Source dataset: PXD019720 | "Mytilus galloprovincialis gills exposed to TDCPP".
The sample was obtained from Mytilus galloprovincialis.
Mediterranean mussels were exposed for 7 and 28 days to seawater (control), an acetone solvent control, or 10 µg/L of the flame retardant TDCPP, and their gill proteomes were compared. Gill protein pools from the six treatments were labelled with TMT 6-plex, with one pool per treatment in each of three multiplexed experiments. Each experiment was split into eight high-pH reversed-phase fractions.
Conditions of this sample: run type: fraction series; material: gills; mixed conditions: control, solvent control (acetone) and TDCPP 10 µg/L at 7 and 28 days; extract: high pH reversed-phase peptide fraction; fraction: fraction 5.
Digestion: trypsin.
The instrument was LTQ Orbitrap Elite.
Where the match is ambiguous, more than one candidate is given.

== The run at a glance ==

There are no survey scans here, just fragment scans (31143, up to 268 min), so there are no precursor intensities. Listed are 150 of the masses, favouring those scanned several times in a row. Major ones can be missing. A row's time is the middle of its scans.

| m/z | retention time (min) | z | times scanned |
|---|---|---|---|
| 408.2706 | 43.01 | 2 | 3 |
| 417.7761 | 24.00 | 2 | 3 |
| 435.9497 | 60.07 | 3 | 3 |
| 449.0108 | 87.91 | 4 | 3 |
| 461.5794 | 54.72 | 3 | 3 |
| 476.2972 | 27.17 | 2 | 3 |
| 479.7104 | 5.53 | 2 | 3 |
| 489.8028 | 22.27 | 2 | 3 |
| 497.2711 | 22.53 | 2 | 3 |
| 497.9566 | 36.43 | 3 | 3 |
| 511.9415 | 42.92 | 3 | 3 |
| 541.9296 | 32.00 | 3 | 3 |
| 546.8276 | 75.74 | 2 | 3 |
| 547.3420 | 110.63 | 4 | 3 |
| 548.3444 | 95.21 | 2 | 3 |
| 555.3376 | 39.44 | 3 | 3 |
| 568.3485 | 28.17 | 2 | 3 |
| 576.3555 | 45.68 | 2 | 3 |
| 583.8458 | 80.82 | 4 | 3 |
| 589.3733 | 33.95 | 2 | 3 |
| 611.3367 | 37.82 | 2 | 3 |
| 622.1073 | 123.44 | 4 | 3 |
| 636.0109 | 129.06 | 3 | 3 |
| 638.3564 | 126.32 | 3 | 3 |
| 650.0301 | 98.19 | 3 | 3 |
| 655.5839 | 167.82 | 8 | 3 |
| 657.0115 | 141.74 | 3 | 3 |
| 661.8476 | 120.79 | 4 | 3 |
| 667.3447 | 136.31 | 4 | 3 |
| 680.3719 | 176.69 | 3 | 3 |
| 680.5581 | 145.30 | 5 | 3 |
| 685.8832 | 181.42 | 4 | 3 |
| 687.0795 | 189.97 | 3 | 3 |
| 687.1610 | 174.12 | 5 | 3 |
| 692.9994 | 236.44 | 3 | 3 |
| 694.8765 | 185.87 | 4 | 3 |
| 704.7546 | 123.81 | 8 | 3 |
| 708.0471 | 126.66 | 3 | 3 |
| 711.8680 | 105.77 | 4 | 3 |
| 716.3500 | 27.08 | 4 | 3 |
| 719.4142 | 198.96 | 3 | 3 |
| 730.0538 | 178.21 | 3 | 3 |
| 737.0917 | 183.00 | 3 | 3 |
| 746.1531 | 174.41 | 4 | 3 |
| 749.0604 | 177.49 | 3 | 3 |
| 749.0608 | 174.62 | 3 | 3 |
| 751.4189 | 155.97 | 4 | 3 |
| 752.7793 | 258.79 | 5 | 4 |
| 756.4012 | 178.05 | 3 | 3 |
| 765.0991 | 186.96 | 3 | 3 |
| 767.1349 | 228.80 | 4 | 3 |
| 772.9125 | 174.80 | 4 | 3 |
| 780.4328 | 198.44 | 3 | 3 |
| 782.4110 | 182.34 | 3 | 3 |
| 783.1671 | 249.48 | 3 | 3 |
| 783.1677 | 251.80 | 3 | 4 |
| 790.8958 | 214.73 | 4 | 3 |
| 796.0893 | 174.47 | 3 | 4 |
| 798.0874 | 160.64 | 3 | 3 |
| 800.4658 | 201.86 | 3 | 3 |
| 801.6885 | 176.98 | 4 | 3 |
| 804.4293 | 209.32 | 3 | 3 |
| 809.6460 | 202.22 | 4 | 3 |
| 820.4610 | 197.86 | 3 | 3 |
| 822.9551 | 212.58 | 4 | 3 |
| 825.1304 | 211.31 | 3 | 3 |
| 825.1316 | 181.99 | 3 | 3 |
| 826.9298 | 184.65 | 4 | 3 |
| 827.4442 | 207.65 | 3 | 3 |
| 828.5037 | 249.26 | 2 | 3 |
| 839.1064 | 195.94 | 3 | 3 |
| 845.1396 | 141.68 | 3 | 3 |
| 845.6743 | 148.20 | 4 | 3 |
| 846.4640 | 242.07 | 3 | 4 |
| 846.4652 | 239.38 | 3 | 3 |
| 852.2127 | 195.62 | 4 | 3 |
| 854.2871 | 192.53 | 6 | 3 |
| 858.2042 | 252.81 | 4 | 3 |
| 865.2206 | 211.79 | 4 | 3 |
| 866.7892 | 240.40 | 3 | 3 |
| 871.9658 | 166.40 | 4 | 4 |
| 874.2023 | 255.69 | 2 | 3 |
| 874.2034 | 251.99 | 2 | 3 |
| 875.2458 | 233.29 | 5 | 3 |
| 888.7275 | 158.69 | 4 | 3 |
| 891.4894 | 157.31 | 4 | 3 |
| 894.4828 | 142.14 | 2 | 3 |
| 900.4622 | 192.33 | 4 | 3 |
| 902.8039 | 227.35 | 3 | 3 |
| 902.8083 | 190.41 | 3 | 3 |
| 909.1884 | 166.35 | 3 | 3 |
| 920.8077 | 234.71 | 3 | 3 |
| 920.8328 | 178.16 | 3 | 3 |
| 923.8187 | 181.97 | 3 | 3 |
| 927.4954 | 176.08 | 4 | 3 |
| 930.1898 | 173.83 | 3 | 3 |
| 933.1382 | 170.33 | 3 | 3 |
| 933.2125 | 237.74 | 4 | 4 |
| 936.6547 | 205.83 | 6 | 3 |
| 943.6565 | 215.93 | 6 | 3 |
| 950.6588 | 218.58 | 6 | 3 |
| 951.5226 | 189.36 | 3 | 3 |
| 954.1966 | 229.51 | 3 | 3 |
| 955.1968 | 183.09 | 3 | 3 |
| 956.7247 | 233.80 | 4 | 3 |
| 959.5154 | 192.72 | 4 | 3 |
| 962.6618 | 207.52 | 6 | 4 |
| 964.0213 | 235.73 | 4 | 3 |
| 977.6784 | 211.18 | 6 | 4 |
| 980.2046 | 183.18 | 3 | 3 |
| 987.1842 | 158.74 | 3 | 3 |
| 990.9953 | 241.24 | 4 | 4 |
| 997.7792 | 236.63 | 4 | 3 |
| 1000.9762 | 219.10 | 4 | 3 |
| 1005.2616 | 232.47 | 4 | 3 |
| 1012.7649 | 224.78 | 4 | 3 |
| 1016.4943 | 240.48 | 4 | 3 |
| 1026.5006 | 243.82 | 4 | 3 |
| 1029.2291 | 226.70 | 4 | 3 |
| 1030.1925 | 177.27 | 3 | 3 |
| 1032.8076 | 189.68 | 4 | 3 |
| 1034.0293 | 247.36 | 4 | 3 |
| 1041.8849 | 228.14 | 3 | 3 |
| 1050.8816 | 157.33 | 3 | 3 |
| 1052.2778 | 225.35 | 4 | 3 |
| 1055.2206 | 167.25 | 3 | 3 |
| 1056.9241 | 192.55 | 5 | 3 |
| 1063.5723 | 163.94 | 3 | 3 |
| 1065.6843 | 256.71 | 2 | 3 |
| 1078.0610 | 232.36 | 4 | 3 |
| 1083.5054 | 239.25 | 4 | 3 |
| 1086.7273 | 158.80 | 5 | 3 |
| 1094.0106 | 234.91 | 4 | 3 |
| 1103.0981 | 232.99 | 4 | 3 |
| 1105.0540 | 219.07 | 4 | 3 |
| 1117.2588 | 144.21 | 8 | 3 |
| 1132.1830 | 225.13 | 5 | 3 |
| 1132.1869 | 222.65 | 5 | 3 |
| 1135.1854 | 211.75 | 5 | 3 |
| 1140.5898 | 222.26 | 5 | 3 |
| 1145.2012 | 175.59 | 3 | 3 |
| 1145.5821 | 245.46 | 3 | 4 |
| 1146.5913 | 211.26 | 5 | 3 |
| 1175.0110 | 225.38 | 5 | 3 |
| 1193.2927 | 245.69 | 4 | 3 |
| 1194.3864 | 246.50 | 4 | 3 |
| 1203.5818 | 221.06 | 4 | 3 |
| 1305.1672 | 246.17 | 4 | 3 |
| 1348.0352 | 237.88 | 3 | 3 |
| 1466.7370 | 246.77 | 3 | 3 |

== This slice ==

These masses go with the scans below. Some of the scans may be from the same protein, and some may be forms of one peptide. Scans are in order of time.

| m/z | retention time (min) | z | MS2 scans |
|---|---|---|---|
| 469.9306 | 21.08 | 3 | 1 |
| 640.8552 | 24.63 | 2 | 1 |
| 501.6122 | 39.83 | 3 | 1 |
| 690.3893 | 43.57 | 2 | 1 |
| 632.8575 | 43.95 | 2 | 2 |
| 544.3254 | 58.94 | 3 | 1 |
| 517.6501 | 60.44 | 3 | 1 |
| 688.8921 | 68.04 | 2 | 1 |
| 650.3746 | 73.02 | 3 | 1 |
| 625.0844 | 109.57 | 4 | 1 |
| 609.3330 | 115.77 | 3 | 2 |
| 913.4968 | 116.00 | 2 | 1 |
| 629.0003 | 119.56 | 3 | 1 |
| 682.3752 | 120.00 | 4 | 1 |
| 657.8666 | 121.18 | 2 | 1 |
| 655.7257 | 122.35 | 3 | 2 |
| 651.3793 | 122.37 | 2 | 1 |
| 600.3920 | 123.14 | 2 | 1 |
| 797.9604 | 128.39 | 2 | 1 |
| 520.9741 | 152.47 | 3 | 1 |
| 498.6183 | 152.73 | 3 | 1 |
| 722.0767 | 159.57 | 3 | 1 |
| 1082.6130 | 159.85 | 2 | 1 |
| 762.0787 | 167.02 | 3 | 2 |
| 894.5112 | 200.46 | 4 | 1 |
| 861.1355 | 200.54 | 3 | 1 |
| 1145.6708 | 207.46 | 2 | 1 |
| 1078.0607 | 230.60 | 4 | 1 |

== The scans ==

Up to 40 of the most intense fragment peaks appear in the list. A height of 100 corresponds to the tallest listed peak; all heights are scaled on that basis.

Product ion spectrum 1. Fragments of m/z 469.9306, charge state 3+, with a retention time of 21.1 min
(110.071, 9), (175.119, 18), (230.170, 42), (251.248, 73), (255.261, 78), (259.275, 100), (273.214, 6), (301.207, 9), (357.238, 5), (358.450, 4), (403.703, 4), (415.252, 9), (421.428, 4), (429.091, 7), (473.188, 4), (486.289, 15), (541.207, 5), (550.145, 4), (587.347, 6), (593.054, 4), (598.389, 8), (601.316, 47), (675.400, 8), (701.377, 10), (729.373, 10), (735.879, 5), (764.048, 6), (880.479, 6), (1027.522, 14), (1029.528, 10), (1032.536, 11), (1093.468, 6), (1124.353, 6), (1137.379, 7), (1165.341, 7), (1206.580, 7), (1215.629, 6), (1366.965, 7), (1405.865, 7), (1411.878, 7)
Top hit: (tmt)-ANADQM(ox)K(tmt)R
Confidence: 90%
Alternative assignments: none
Peak identities:
* 175.119 = y1
* 301.207 = b1
* 415.252 = b2
* 486.289 = b3
* 601.316 = b4
* 729.373 = b5
* 273.214 = a1
* 701.377 = a5
* 230.170 = intact tag

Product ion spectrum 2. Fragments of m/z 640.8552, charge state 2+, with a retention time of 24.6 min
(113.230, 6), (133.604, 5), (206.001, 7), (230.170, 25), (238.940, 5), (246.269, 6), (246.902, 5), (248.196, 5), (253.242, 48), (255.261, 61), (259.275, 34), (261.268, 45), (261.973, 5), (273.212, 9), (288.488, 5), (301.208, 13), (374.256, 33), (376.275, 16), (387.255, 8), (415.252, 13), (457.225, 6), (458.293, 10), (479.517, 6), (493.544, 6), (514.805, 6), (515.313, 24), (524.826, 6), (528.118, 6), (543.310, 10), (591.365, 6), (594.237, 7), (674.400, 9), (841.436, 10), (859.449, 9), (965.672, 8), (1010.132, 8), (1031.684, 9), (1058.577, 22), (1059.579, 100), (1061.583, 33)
Top hit: (tmt)-ANQM(ox)SQK(tmt)
Confidence: 95%
Alternative assignments: none
Peak identities:
* 376.275 = y1
* 591.365 = y3
* 301.208 = b1
* 415.252 = b2
* 543.310 = b3
* 674.400 = y4-CH4SO
* 841.436 = b6-CH4SO
* 273.212 = a1
* 387.255 = a2
* 515.313 = a3
* 230.170 = intact tag

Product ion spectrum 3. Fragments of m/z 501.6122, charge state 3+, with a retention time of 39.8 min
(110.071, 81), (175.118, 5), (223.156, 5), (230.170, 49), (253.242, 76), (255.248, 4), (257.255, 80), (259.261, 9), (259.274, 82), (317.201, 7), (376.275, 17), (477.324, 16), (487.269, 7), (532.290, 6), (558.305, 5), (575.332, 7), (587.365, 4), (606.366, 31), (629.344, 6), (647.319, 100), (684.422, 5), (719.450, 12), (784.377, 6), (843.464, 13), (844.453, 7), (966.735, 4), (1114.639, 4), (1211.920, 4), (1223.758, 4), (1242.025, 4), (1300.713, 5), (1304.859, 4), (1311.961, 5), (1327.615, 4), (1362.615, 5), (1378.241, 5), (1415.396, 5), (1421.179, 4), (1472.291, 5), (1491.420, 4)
Top hit: (tmt)-STNDHIETK(tmt)
Confidence: 99%
Alternative assignments: none
Peak identities:
* 376.275 = y1
* 477.324 = y2
* 606.366 = y3
* 719.450 = y4
* 317.201 = b1
* 532.290 = b3
* 647.319 = b4
* 784.377 = b5
* 110.071 = H immonium
* 230.170 = intact tag

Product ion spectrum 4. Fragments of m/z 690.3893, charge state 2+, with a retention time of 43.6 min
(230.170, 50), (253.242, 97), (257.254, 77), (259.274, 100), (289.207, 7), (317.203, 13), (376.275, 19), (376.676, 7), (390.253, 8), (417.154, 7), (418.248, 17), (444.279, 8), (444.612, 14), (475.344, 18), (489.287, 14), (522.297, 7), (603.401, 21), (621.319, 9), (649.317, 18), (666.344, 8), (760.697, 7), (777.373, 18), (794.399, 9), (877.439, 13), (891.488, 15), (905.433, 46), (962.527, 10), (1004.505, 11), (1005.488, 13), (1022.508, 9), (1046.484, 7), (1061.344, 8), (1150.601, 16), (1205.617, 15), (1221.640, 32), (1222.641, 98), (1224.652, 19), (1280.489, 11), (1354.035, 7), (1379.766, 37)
Top hit: (tmt)-STAC(cam)QQVK(tmt)
Confidence: 99%
Alternative assignments: none
Peak identities:
* 376.275 = y1
* 475.344 = y2
* 603.401 = y3
* 891.488 = y5
* 962.527 = y6
* 317.203 = b1
* 418.248 = b2
* 489.287 = b3
* 649.317 = b4
* 777.373 = b5
* 905.433 = b6
* 1004.505 = b7
* 289.207 = a1
* 390.253 = a2
* 621.319 = a4
* 877.439 = a6
* 1379.766 = precursor
* 417.154 = int C(cam)QQ
* 230.170 = intact tag

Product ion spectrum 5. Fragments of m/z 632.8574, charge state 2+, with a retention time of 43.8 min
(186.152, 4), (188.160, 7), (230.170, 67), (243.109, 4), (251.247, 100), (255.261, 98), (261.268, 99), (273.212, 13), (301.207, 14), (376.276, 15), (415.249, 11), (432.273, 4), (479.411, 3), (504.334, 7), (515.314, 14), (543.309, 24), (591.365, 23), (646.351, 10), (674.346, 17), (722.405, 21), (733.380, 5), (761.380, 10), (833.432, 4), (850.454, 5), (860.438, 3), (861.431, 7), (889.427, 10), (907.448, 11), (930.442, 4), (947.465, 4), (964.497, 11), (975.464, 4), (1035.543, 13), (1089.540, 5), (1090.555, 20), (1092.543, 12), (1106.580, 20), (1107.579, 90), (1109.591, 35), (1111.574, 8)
Relative to scan 2, the neutral mass is about 16.00 Da lighter. Shared peaks include scan 2's b1, b2, b3, y1 and y3.
Top hit: (tmt)-ANQMSQK(tmt)
Confidence: 99%
Alternative assignments: none
Peak identities:
* 376.276 = y1
* 504.334 = y2
* 591.365 = y3
* 722.405 = y4
* 850.454 = y5
* 964.497 = y6
* 301.207 = b1
* 415.249 = b2
* 543.309 = b3
* 674.346 = b4
* 761.380 = b5
* 833.432 = y5-NH3
* 273.212 = a1
* 515.314 = a3
* 646.351 = a4
* 733.380 = a5
* 230.170 = intact tag

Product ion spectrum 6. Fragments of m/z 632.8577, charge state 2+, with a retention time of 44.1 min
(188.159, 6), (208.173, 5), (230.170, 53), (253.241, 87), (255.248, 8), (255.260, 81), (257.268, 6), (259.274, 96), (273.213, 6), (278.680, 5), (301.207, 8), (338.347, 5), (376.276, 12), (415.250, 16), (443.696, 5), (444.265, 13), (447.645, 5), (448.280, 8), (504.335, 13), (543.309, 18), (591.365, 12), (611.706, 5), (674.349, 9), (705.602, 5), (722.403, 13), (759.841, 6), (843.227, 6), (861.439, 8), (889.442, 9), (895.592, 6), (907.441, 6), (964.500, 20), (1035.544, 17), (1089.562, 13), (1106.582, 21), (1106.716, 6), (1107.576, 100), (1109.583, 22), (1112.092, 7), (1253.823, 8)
Same precursor as scan 5 and at about the same time. Shared peaks include that scan's b2, b3, b4, y1, y2, y3, y4 and y6.
Top hit: (tmt)-ANQMSQK(tmt)
Confidence: 99%
Alternative assignments: none
Peak identities:
* 376.276 = y1
* 504.335 = y2
* 591.365 = y3
* 722.403 = y4
* 964.500 = y6
* 301.207 = b1
* 415.250 = b2
* 543.309 = b3
* 674.349 = b4
* 889.442 = b6
* 273.213 = a1
* 861.439 = a6
* 230.170 = intact tag

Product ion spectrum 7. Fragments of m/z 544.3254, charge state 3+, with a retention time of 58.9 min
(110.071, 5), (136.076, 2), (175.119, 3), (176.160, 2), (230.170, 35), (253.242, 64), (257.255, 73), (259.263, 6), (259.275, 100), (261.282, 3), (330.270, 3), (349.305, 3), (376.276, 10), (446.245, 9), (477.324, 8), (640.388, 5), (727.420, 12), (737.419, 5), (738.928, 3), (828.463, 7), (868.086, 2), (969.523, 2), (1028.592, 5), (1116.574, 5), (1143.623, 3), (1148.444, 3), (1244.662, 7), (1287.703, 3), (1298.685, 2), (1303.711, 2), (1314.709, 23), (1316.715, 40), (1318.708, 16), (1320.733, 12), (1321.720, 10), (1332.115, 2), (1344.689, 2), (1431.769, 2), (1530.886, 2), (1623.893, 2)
Top hit: (tmt)-TDK(tmt)TSYTK(tmt)
Confidence: 90%
Alternative assignments: none
Peak identities:
* 376.276 = y1
* 477.324 = y2
* 640.388 = y3
* 727.420 = y4
* 828.463 = y5
* 446.245 = b2
* 136.076 = Y immonium
* 230.170 = intact tag

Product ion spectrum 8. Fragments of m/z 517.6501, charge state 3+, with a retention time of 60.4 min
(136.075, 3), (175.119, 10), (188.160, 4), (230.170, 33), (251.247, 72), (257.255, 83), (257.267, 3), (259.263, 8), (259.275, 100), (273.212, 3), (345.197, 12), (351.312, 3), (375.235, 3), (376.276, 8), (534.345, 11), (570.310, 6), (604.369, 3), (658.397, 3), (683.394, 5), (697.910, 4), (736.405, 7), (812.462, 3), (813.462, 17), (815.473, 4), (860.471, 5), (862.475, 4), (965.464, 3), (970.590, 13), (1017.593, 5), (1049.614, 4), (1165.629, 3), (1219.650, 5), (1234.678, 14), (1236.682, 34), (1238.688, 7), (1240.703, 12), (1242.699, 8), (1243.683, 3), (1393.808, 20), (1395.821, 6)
Top hit: (tmt)-DLK(tmt)SDSAK(tmt)
Confidence: 90%
Alternative assignments: none
Peak identities:
* 376.276 = y1
* 534.345 = y3
* 736.405 = y5
* 345.197 = b1
* 1017.593 = b5
* 230.170 = intact tag

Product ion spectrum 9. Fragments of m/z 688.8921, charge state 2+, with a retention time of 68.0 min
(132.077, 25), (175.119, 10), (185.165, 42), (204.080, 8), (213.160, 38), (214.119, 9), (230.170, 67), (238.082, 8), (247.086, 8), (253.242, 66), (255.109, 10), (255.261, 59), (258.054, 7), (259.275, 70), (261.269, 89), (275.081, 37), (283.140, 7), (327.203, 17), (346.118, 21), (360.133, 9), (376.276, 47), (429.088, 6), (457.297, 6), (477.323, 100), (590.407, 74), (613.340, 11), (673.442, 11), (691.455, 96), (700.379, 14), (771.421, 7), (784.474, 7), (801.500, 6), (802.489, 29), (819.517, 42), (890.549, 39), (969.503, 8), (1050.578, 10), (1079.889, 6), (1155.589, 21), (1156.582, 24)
Top hit: IVNC(cam)AQTLTK(tmt)
Confidence: 99%
Alternative assignments: none
Peak identities:
* 376.276 = y1
* 477.323 = y2
* 590.407 = y3
* 691.455 = y4
* 819.517 = y5
* 890.549 = y6
* 1050.578 = y7
* 213.160 = b2
* 327.203 = b3
* 673.442 = y4-H2O
* 801.500 = y5-H2O
* 802.489 = y5-NH3
* 185.165 = a2
* 214.119 = int VN
* 247.086 = int NC(cam)-CO
* 275.081 = int NC(cam)
* 346.118 = int NC(cam)A
* 360.133 = int C(cam)AQ
* 230.170 = intact tag

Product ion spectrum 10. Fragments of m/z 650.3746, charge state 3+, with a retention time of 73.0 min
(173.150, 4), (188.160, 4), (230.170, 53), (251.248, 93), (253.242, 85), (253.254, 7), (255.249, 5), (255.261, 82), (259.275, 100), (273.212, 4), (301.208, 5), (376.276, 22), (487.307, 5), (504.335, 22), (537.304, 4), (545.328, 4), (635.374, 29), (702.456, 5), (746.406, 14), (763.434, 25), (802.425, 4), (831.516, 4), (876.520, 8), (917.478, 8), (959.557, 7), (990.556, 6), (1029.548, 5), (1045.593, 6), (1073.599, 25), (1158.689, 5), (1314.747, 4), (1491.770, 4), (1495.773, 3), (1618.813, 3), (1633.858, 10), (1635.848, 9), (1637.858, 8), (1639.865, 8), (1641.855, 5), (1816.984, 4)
Top hit: (tmt)-K(tmt)DQENIQMQK(tmt)
Confidence: 99%
Alternative assignments: none
Peak identities:
* 376.276 = y1
* 504.335 = y2
* 635.374 = y3
* 763.434 = y4
* 876.520 = y5
* 990.556 = y6
* 702.456 = b2
* 959.557 = b4
* 1073.599 = b5
* 537.304 = b5++
* 1314.747 = b7
* 487.307 = y2-NH3
* 746.406 = y4-NH3
* 230.170 = intact tag

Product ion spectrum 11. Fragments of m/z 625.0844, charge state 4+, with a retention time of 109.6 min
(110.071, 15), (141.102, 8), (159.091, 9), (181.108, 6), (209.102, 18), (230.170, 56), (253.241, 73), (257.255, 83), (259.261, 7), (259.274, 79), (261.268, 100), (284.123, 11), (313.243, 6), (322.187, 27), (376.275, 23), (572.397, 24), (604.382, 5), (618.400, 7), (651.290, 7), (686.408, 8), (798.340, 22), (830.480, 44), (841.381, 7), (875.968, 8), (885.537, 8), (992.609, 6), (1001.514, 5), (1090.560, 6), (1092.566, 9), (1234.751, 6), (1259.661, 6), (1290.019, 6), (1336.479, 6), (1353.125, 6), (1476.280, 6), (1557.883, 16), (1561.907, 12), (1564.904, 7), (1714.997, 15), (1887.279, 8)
Top hit: AHLMSEEVPADWDSK(tmt)PVK(tmt)
Confidence: 90%
Alternative assignments: none
Peak identities:
* 376.275 = y1
* 572.397 = y3
* 209.102 = b2
* 322.187 = b3
* 798.340 = b7
* 651.290 = b6-H2O
* 181.108 = a2
* 110.071 = H immonium
* 159.091 = W immonium
* 230.170 = intact tag

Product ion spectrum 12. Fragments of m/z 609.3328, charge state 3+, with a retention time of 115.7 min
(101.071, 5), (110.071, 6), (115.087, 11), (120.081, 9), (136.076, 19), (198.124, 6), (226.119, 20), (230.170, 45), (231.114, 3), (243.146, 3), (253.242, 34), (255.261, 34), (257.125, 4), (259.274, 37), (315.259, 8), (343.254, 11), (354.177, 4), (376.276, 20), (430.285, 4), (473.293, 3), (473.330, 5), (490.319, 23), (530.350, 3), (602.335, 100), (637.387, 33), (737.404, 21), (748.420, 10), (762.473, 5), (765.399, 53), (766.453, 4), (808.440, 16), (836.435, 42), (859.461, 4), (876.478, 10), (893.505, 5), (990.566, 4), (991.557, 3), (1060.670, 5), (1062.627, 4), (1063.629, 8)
Top hit: (tmt)-ISGDYAPQQFNK(tmt)
Confidence: 99%
Alternative assignments: none
Peak identities:
* 376.276 = y1
* 490.319 = y2
* 637.387 = y3
* 893.505 = y5
* 343.254 = b1
* 430.285 = b2
* 602.335 = b4
* 765.399 = b5
* 836.435 = b6
* 473.293 = y2-NH3
* 748.420 = y4-NH3
* 876.478 = y5-NH3
* 315.259 = a1
* 737.404 = a5
* 808.440 = a6
* 198.124 = int PQ-CO
* 226.119 = int PQ
* 257.125 = int QQ
* 354.177 = int PQQ
* 101.071 = Q immonium
* 120.081 = F immonium
* 136.076 = Y immonium
* 230.170 = intact tag

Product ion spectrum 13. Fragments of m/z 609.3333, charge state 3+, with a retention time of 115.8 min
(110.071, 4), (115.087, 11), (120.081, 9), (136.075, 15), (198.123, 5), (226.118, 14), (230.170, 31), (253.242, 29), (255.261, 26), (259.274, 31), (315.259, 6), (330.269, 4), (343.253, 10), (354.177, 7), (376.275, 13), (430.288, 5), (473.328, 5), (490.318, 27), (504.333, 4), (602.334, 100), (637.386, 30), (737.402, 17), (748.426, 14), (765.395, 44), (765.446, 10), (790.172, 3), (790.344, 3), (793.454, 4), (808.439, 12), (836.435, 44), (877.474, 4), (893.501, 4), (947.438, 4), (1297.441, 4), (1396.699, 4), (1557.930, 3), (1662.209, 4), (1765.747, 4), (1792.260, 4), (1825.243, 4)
The same precursor as scan 12 and at about the same time. Recurring here: that scan's b2, b4, b5, b6, y1, y2, y3 and y5.
Top hit: (tmt)-ISGDYAPQQFNK(tmt)
Confidence: 99%
Alternative assignments: none
Peak identities:
* 376.275 = y1
* 490.318 = y2
* 637.386 = y3
* 765.446 = y4
* 893.501 = y5
* 1396.699 = y10
* 343.253 = b1
* 430.288 = b2
* 602.334 = b4
* 765.395 = b5
* 836.435 = b6
* 315.259 = a1
* 737.402 = a5
* 808.439 = a6
* 198.123 = int PQ-CO
* 226.118 = int PQ
* 354.177 = int PQQ
* 120.081 = F immonium
* 136.075 = Y immonium
* 230.170 = intact tag

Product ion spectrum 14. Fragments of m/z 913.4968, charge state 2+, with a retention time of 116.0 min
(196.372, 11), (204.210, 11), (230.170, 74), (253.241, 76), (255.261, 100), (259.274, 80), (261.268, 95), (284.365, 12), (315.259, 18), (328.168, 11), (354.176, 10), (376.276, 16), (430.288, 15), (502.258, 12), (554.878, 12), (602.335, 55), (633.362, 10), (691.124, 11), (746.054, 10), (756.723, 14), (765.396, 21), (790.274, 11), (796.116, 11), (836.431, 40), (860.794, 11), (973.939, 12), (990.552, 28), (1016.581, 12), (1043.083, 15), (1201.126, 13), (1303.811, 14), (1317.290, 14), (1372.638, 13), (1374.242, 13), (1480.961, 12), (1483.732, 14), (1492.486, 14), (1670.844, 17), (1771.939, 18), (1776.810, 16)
Same neutral mass as scan 13, at another charge and at about the same time. The peaks in common include scan 13's b2, b4, b5, b6 and y1.
Top hit: (tmt)-ISGDYAPQQFNK(tmt)
Confidence: 99%
Alternative assignments: none
Peak identities:
* 376.276 = y1
* 990.552 = y6
* 1483.732 = y11
* 430.288 = b2
* 602.335 = b4
* 765.396 = b5
* 836.431 = b6
* 315.259 = a1
* 354.176 = int PQQ
* 230.170 = intact tag

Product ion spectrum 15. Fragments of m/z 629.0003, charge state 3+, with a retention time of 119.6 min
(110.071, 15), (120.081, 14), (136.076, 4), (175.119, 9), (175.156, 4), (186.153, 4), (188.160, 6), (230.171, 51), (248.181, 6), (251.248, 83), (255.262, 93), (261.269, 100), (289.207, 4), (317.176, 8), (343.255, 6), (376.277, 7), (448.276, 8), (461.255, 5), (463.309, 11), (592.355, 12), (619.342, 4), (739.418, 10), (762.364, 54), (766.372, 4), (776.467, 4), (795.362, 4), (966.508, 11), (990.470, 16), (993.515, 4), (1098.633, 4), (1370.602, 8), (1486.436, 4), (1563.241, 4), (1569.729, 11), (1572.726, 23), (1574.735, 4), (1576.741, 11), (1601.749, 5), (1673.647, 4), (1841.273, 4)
Top hit: (tmt)-SGSWDIDRFESK(tmt)
Confidence: 99%
Alternative assignments: none
Peak identities:
* 376.277 = y1
* 463.309 = y2
* 592.355 = y3
* 739.418 = y4
* 461.255 = b3
* 762.364 = b5
* 990.470 = b7
* 993.515 = y6-NH3
* 289.207 = a1
* 120.081 = F immonium
* 230.171 = intact tag

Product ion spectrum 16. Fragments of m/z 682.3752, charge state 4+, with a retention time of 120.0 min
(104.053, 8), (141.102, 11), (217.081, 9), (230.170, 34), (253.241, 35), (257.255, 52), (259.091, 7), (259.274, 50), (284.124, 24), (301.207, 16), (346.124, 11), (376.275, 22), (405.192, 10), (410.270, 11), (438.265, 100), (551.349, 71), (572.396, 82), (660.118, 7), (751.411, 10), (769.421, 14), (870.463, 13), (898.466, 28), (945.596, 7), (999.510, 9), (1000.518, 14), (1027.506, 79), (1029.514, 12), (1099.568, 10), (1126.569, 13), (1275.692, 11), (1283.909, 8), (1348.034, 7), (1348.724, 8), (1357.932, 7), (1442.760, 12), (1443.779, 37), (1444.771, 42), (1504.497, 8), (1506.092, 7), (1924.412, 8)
Against scan 11, the neutral mass is about 229.16 Da heavier. Recurring here: that scan's y1 and y3. Shifted by that mass: that scan's b2 to 438.265, b3 to 551.349, b7 to 1027.506.
Top hit: (tmt)-AHLMSEEVPADWDSK(tmt)PVK(tmt)
Confidence: 99%
Alternative assignments: none
Peak identities:
* 376.275 = y1
* 572.396 = y3
* 301.207 = b1
* 438.265 = b2
* 551.349 = b3
* 769.421 = b5
* 898.466 = b6
* 1027.506 = b7
* 1126.569 = b8
* 751.411 = b5-H2O
* 410.270 = a2
* 870.463 = a6
* 999.510 = a7
* 217.081 = int SE
* 259.091 = int EE
* 284.124 = int PAD
* 346.124 = int SEE
* 104.053 = M immonium
* 230.170 = intact tag

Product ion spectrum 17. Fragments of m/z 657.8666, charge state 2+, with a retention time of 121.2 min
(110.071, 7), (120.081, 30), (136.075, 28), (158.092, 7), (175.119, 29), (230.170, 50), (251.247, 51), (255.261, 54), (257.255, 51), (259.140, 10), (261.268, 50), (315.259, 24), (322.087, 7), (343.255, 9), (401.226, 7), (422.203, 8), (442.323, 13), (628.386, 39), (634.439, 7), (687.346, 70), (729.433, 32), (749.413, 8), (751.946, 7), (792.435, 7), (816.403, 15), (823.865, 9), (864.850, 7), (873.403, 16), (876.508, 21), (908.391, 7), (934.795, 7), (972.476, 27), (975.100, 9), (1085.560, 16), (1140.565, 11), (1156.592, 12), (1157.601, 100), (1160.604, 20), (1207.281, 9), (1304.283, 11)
Top hit: (tmt)-IVADTFYTR
Confidence: 99%
Alternative assignments: none
Peak identities:
* 175.119 = y1
* 687.346 = y5
* 873.403 = y7
* 972.476 = y8
* 343.255 = b1
* 442.323 = b2
* 628.386 = b4
* 729.433 = b5
* 876.508 = b6
* 158.092 = y1-NH3
* 259.140 = y2-NH3
* 422.203 = y3-NH3
* 315.259 = a1
* 120.081 = F immonium
* 136.075 = Y immonium
* 230.170 = intact tag

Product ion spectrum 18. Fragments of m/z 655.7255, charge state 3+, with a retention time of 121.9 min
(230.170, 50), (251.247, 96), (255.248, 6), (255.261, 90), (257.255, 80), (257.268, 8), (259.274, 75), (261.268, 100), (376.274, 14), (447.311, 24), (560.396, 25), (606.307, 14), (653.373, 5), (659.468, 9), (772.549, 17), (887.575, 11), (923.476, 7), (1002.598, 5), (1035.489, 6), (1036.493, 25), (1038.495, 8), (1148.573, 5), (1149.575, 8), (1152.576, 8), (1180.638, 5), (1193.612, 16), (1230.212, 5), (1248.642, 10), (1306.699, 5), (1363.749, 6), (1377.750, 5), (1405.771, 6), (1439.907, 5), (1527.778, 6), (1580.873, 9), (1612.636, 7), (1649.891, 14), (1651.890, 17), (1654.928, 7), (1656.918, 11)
Top hit: (tmt)-FNDK(tmt)DDIVIAK(tmt)
Confidence: 99%
Alternative assignments: none
Peak identities:
* 376.274 = y1
* 447.311 = y2
* 560.396 = y3
* 659.468 = y4
* 772.549 = y5
* 887.575 = y6
* 1002.598 = y7
* 606.307 = b3
* 1193.612 = b6
* 1306.699 = b7
* 1405.771 = b8
* 230.170 = intact tag

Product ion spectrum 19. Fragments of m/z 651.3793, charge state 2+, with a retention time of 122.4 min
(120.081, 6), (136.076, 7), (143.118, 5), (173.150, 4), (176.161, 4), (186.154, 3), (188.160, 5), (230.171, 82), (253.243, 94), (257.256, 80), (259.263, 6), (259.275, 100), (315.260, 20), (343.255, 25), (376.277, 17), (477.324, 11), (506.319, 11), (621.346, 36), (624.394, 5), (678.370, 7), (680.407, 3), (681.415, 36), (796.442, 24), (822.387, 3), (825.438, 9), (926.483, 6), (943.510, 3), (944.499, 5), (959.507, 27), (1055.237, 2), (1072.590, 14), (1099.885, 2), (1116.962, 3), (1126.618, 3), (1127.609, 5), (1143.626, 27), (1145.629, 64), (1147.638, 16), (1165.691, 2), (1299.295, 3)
Top hit: (tmt)-LYDGFTK(tmt)
Confidence: 99%
Alternative assignments: none
Peak identities:
* 376.277 = y1
* 477.324 = y2
* 624.394 = y3
* 681.415 = y4
* 796.442 = y5
* 959.507 = y6
* 343.255 = b1
* 506.319 = b2
* 621.346 = b3
* 678.370 = b4
* 825.438 = b5
* 926.483 = b6
* 315.260 = a1
* 120.081 = F immonium
* 136.076 = Y immonium
* 230.171 = intact tag

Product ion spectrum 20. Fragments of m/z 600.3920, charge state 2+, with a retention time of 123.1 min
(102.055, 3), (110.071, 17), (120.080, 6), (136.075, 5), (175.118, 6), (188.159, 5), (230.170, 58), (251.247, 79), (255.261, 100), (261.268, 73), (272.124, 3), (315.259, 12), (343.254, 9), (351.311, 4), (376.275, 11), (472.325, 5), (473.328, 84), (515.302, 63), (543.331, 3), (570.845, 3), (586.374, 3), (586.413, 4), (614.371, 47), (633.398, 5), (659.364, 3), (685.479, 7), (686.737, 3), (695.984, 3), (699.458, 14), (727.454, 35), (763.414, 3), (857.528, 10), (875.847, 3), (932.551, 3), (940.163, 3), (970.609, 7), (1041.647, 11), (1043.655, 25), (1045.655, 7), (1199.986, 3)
Top hit: (tmt)-LGDVIPK(tmt)
Confidence: 98%
Alternative assignments: none
Peak identities:
* 376.275 = y1
* 473.328 = y2
* 586.413 = y3
* 685.479 = y4
* 857.528 = y6
* 343.254 = b1
* 515.302 = b3
* 614.371 = b4
* 727.454 = b5
* 315.259 = a1
* 586.374 = a4
* 699.458 = a5
* 272.124 = int GDV
* 230.170 = intact tag

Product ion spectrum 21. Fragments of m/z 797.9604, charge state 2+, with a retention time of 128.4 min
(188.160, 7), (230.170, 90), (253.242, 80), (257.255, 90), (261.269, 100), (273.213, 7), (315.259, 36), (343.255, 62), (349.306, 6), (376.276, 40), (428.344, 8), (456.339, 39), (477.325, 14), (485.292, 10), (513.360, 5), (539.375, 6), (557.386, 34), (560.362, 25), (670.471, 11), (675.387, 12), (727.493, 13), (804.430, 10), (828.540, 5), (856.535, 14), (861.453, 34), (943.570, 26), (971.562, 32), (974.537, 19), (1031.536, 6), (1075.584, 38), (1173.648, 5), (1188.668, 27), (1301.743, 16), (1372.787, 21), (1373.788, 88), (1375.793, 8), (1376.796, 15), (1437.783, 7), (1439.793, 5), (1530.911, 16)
Top hit: (tmt)-LITLGEDM(ox)TK(tmt)
Confidence: 99%
Alternative assignments: none
Peak identities:
* 376.276 = y1
* 477.325 = y2
* 343.255 = b1
* 456.339 = b2
* 557.386 = b3
* 670.471 = b4
* 727.493 = b5
* 856.535 = b6
* 971.562 = b7
* 560.362 = y3-CH4SO
* 675.387 = y4-CH4SO
* 804.430 = y5-CH4SO
* 861.453 = y6-CH4SO
* 974.537 = y7-CH4SO
* 1075.584 = y8-CH4SO
* 1188.668 = y9-CH4SO
* 539.375 = b3-H2O
* 315.259 = a1
* 428.344 = a2
* 828.540 = a6
* 943.570 = a7
* 230.170 = intact tag

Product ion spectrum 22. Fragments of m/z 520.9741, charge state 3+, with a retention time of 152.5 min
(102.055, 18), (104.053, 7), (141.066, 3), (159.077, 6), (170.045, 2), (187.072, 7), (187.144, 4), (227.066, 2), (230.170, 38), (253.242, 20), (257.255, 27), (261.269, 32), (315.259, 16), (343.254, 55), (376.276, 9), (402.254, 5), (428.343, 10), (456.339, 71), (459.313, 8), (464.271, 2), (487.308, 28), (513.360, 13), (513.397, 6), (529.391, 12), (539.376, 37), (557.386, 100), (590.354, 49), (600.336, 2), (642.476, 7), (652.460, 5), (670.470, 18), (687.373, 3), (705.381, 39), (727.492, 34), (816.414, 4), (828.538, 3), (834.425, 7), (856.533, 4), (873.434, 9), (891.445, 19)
Relative to scan 21, the neutral mass is about 34.01 Da lighter. Shared peaks include scan 21's b1, b2, b3, b4, b5, b6 and y1.
Top hit: (tmt)-LITLGEDMT(-h2o)K(tmt)
Confidence: 90%
Alternative assignments: none
Peak identities:
* 376.276 = y1
* 459.313 = y2
* 590.354 = y3
* 705.381 = y4
* 834.425 = y5
* 891.445 = y6
* 343.254 = b1
* 456.339 = b2
* 557.386 = b3
* 670.470 = b4
* 727.492 = b5
* 856.533 = b6
* 687.373 = y4-H2O
* 816.414 = y5-H2O
* 873.434 = y6-H2O
* 539.376 = b3-H2O
* 652.460 = b4-H2O
* 315.259 = a1
* 428.343 = a2
* 529.391 = a3
* 642.476 = a4
* 828.538 = a6
* 159.077 = int GE-CO
* 187.072 = int GE
* 102.055 = E immonium
* 104.053 = M immonium
* 230.170 = intact tag

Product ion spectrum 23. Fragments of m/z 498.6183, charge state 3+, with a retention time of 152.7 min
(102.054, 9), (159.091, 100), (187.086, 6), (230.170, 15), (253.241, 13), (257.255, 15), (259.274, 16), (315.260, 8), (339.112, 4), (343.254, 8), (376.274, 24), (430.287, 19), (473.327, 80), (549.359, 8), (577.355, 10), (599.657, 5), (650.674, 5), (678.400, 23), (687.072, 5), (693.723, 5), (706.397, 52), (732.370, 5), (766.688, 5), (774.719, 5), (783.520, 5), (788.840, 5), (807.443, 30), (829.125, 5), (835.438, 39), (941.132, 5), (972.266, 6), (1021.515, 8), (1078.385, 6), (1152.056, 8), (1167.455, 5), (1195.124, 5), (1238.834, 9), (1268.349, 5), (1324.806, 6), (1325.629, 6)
Top hit: (tmt)-ISFEEWPK(tmt)
Confidence: 99%
Alternative assignments: none
Peak identities:
* 376.274 = y1
* 473.327 = y2
* 343.254 = b1
* 430.287 = b2
* 577.355 = b3
* 706.397 = b4
* 835.438 = b5
* 1021.515 = b6
* 315.260 = a1
* 549.359 = a3
* 678.400 = a4
* 807.443 = a5
* 102.054 = E immonium
* 159.091 = W immonium
* 230.170 = intact tag

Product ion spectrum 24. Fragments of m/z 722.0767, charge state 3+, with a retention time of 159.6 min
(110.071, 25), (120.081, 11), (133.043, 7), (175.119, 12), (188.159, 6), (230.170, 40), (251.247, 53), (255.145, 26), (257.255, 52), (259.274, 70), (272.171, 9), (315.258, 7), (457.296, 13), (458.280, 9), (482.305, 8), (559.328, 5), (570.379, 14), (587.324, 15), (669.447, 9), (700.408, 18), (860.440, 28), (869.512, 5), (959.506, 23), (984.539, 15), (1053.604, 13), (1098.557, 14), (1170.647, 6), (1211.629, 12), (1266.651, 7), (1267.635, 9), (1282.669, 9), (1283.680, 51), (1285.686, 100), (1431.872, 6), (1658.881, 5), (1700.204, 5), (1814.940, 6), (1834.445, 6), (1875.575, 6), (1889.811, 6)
Top hit: (tmt)-NLIVPTEDPSGQSIVLPR
Confidence: 90%
Alternative assignments: none
Peak identities:
* 175.119 = y1
* 272.171 = y2
* 869.512 = y8
* 1053.604 = y10
* 457.296 = b2
* 570.379 = b3
* 669.447 = b4
* 255.145 = y2-NH3
* 230.170 = intact tag

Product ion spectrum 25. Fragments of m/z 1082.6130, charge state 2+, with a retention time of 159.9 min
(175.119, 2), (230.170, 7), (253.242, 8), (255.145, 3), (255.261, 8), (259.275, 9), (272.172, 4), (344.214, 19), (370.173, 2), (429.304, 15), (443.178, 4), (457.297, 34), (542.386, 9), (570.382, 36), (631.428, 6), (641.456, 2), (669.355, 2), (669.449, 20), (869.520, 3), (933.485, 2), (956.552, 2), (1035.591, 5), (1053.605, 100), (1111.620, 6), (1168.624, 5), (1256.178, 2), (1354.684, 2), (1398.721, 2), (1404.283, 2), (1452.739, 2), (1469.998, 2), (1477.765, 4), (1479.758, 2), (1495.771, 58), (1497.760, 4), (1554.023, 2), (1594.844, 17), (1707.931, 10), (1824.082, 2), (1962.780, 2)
Same neutral mass as scan 24, at another charge and at about the same time. Shared peaks include that scan's b2, b3, b4, y1, y2, y8 and y10.
Top hit: (tmt)-NLIVPTEDPSGQSIVLPR
Confidence: 99%
Alternative assignments: none
Peak identities:
* 175.119 = y1
* 272.172 = y2
* 869.520 = y8
* 956.552 = y9
* 1053.605 = y10
* 1168.624 = y11
* 1398.721 = y13
* 1495.771 = y14
* 1594.844 = y15
* 1707.931 = y16
* 344.214 = b1
* 457.297 = b2
* 570.382 = b3
* 669.449 = b4
* 1111.620 = b8
* 255.145 = y2-NH3
* 1035.591 = y10-H2O
* 1477.765 = y14-H2O
* 429.304 = a2
* 542.386 = a3
* 641.456 = a4
* 370.173 = int PSGQ
* 443.178 = int PTED
* 230.170 = intact tag

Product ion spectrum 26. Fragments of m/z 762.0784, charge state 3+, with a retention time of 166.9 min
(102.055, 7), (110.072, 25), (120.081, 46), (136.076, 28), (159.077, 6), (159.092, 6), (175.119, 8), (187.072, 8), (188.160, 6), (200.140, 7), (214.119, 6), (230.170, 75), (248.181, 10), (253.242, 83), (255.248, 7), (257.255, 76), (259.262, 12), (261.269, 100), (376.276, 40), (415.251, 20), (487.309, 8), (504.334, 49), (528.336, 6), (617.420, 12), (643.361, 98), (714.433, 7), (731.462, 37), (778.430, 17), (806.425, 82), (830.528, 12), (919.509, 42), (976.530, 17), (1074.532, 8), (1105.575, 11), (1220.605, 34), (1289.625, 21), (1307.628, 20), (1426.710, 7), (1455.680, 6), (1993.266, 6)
Top hit: (tmt)-GQIDYLGEDSFVNIQK(tmt)
Confidence: 99%
Alternative assignments: none
Peak identities:
* 376.276 = y1
* 504.334 = y2
* 617.420 = y3
* 731.462 = y4
* 830.528 = y5
* 415.251 = b2
* 528.336 = b3
* 643.361 = b4
* 806.425 = b5
* 919.509 = b6
* 976.530 = b7
* 1105.575 = b8
* 1220.605 = b9
* 1307.628 = b10
* 487.309 = y2-NH3
* 714.433 = y4-NH3
* 1289.625 = b10-H2O
* 778.430 = a5
* 159.077 = int GE-CO
* 187.072 = int GE
* 214.119 = int VN
* 102.055 = E immonium
* 120.081 = F immonium
* 136.076 = Y immonium
* 230.170 = intact tag

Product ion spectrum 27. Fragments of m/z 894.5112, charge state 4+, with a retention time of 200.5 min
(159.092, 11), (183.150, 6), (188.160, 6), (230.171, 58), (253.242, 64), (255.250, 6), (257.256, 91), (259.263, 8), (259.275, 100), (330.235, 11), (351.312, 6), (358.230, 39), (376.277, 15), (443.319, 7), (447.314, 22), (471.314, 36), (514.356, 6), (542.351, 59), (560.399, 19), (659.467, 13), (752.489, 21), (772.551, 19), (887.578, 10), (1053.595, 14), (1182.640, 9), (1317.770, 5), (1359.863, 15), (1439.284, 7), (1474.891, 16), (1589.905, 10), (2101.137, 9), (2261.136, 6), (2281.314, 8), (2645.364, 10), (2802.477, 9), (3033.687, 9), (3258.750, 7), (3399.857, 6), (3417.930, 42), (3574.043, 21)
Compared with scan 18, this peptide measures about 1609.86 Da heavier. Recurring here: that scan's y1, y2, y3, y4, y5 and y6.
Top hit: (tmt)-QLAPIWDELGEK(tmt)FN(deam)DK(tmt)DDIVIAK(tmt)
Confidence: 95%
Alternative assignments: none
Peak identities:
* 376.277 = y1
* 447.314 = y2
* 560.399 = y3
* 659.467 = y4
* 330.235 = y4++
* 772.551 = y5
* 887.578 = y6
* 1359.863 = y8
* 1474.891 = y9
* 1589.905 = y10
* 3033.687 = y20
* 358.230 = b1
* 471.314 = b2
* 542.351 = b3
* 752.489 = b5
* 1053.595 = b7
* 1182.640 = b8
* 2101.137 = b14
* 443.319 = a2
* 514.356 = a3
* 159.092 = W immonium
* 230.171 = intact tag

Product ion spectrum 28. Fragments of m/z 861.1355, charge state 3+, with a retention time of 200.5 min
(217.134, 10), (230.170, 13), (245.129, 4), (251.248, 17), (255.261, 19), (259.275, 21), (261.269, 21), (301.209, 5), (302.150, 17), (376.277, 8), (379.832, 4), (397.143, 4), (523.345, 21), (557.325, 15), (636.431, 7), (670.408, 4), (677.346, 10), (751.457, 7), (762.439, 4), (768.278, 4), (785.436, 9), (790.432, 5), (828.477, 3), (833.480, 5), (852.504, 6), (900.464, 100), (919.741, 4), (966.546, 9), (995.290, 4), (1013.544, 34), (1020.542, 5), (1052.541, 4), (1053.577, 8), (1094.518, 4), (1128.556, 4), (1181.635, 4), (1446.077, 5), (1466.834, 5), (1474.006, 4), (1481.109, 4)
Top hit: (tmt)-AAQGIDDIPFGITSNTDIFK(tmt)
Confidence: 99%
Alternative assignments: none
Peak identities:
* 376.277 = y1
* 523.345 = y2
* 636.431 = y3
* 751.457 = y4
* 852.504 = y5
* 966.546 = y6
* 1053.577 = y7
* 301.209 = b1
* 557.325 = b4
* 670.408 = b5
* 785.436 = b6
* 900.464 = b7
* 1013.544 = b8
* 217.134 = int PF-CO
* 245.129 = int PF
* 302.150 = int PFG
* 230.170 = intact tag

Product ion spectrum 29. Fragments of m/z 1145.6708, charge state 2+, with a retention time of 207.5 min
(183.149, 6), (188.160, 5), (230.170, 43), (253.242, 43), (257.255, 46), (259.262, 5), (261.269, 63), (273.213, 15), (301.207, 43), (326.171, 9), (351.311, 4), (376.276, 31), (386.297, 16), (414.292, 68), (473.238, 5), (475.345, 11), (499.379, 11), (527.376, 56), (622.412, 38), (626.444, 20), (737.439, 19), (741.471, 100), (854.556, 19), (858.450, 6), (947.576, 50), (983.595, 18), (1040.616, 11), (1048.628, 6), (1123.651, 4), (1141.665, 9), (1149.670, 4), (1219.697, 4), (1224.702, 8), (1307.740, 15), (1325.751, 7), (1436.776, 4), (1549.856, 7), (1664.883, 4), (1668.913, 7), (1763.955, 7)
Top hit: (tmt)-ALIVDIEGTTTPIDFVK(tmt)
Confidence: 99%
Alternative assignments: none
Peak identities:
* 376.276 = y1
* 475.345 = y2
* 622.412 = y3
* 737.439 = y4
* 947.576 = y6
* 1048.628 = y7
* 1149.670 = y8
* 1307.740 = y10
* 1436.776 = y11
* 1549.856 = y12
* 1664.883 = y13
* 1763.955 = y14
* 301.207 = b1
* 414.292 = b2
* 527.376 = b3
* 626.444 = b4
* 741.471 = b5
* 854.556 = b6
* 983.595 = b7
* 1040.616 = b8
* 1141.665 = b9
* 1668.913 = b14
* 1123.651 = b9-H2O
* 1224.702 = b10-H2O
* 1325.751 = b11-H2O
* 273.213 = a1
* 386.297 = a2
* 499.379 = a3
* 326.171 = int PID
* 473.238 = int PIDF
* 230.170 = intact tag

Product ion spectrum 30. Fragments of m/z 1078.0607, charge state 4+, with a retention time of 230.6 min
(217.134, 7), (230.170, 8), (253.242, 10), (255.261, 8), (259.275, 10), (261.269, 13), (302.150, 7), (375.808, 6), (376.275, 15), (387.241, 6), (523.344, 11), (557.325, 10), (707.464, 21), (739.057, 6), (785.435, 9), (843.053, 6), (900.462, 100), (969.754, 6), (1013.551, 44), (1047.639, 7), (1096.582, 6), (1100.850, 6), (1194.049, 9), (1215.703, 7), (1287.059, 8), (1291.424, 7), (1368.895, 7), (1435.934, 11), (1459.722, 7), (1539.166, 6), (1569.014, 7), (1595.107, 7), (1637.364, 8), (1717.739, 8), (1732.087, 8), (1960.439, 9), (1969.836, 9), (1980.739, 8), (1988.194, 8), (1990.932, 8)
Against scan 28, this peptide measures about 1727.83 Da heavier. The peaks in common include that scan's b4, b6, b7, b8, y1 and y2.
Top hit: (tmt)-AAQGIDDIPFGITSNTDIFK(tmt)EYEMESDGVALFK(tmt)
Confidence: 60%
Alternative assignments: none
Peak identities:
* 376.275 = y1
* 523.344 = y2
* 707.464 = y4
* 557.325 = b4
* 785.435 = b6
* 900.462 = b7
* 1013.551 = b8
* 302.150 = int PFG
* 230.170 = intact tag

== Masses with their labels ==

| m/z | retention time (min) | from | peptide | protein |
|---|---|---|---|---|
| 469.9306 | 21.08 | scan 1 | (tmt)-ANADQM(ox)K(tmt)R | Cilia- and flagella-associated protein 45 (A0A8B6EZW6) |
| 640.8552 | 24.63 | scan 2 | (tmt)-ANQM(ox)SQK(tmt) | Cilia- and flagella-associated protein 45 (A0A8B6EZW6) |
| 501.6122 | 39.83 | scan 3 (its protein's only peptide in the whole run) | (tmt)-STNDHIETK(tmt) | THO complex subunit 5 (A0A8B6GG23) (rests on one peptide) |
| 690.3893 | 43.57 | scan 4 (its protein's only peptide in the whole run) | (tmt)-STAC(cam)QQVK(tmt) | Apextrin C-terminal domain-containing protein (A0A8B6ER85) (rests on one peptide) |
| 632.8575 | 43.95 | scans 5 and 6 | (tmt)-ANQMSQK(tmt) | Cilia- and flagella-associated protein 45 (A0A8B6EZW6) |
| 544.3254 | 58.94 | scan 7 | (tmt)-TDK(tmt)TSYTK(tmt) | Enolase-phosphatase E1 (A0A8B6D901) |
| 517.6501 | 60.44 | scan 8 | (tmt)-DLK(tmt)SDSAK(tmt) | Protein disulfide-isomerase (A0A8B6EJ02) |
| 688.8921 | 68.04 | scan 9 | IVNC(cam)AQTLTK(tmt) | Cilia- and flagella-associated protein 45 (A0A8B6EZW6) |
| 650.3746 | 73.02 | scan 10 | (tmt)-K(tmt)DQENIQMQK(tmt) | Cilia- and flagella-associated protein 45 (A0A8B6EZW6) |
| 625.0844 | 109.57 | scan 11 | AHLMSEEVPADWDSK(tmt)PVK(tmt) | Protein disulfide-isomerase (A0A8B6EJ02) |
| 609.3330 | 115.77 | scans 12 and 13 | (tmt)-ISGDYAPQQFNK(tmt) | Sperm microtubule inner protein 1 C-terminal domain-containing protein (A0A8B6G6D6) |
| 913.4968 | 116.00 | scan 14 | (tmt)-ISGDYAPQQFNK(tmt) | Sperm microtubule inner protein 1 C-terminal domain-containing protein (A0A8B6G6D6) |
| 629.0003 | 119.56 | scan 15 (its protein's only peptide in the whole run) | (tmt)-SGSWDIDRFESK(tmt) | ADP-ribosylation factor GTPase-activating protein 2/3 (A0A8B6GV74) (rests on one peptide) |
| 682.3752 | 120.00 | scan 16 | (tmt)-AHLMSEEVPADWDSK(tmt)PVK(tmt) | Protein disulfide-isomerase (A0A8B6EJ02) |
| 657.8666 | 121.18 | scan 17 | (tmt)-IVADTFYTR | Sperm microtubule inner protein 1 C-terminal domain-containing protein (A0A8B6G6D6) |
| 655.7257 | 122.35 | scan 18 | (tmt)-FNDK(tmt)DDIVIAK(tmt) | Protein disulfide-isomerase (A0A8B6EJ02) |
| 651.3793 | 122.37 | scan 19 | (tmt)-LYDGFTK(tmt) | Sperm microtubule inner protein 1 C-terminal domain-containing protein (A0A8B6G6D6) |
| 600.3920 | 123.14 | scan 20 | (tmt)-LGDVIPK(tmt) | Sperm microtubule inner protein 1 C-terminal domain-containing protein (A0A8B6G6D6) |
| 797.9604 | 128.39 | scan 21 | (tmt)-LITLGEDM(ox)TK(tmt) | Protein disulfide-isomerase (A0A8B6EJ02) |
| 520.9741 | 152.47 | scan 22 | (tmt)-LITLGEDMT(-h2o)K(tmt) | Protein disulfide-isomerase (A0A8B6EJ02) |
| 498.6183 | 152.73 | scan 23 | (tmt)-ISFEEWPK(tmt) | Prostaglandin-H2 D-isomerase / glutathione transferase (A0A8B6CQI6) |
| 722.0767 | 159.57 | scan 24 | (tmt)-NLIVPTEDPSGQSIVLPR | Cilia- and flagella-associated protein 45 (A0A8B6EZW6) |
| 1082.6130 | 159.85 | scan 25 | (tmt)-NLIVPTEDPSGQSIVLPR | Cilia- and flagella-associated protein 45 (A0A8B6EZW6) |
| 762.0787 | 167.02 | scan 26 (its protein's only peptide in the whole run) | (tmt)-GQIDYLGEDSFVNIQK(tmt) | Glycogenin glucosyltransferase (A0A8B6HP07) (rests on one peptide) |
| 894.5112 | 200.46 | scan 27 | (tmt)-QLAPIWDELGEK(tmt)FN(deam)DK(tmt)DDIVIAK(tmt) | Protein disulfide-isomerase (A0A8B6EJ02) |
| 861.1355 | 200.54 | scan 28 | (tmt)-AAQGIDDIPFGITSNTDIFK(tmt) | Protein disulfide-isomerase (A0A8B6EJ02) |
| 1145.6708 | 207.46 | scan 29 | (tmt)-ALIVDIEGTTTPIDFVK(tmt) | Enolase-phosphatase E1 (A0A8B6D901) |
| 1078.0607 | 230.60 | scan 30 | (tmt)-AAQGIDDIPFGITSNTDIFK(tmt)EYEMESDGVALFK(tmt) (uncertain) | Protein disulfide-isomerase (A0A8B6EJ02), if the peptide is right |

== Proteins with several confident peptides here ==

- Scans 1, 2, 5, 6, 9, 10, 24 and 25: 5 peptides of Cilia- and flagella-associated protein 45 (MGAL_10B036346, A0A8B6EZW6). These scans cover residues 99-116, 122-131, 289-298, 328-335 and 435-441 of its 560 residues.
- Scans 7 and 29: 2 peptides of Enolase-phosphatase E1 (MGAL_10B007810, A0A8B6D901). These scans cover residues 20-36 and 194-201 of its 311 residues.
- Scans 8, 11, 16, 18, 21, 22, 27 and 28: 6 peptides of Protein disulfide-isomerase (MGAL_10B011470, A0A8B6EJ02). These scans cover residues 159-166, 171-190, 313-322, 349-366 and 398-420 of its 497 residues. Scan 30 may belong here too.
- Scans 12, 13, 14, 17, 19 and 20: 4 peptides of Sperm microtubule inner protein 1 C-terminal domain-containing protein (MGAL_10B024071, A0A8B6G6D6). These scans cover residues 68-79, 114-120, 155-161 and 174-182 of its 193 residues.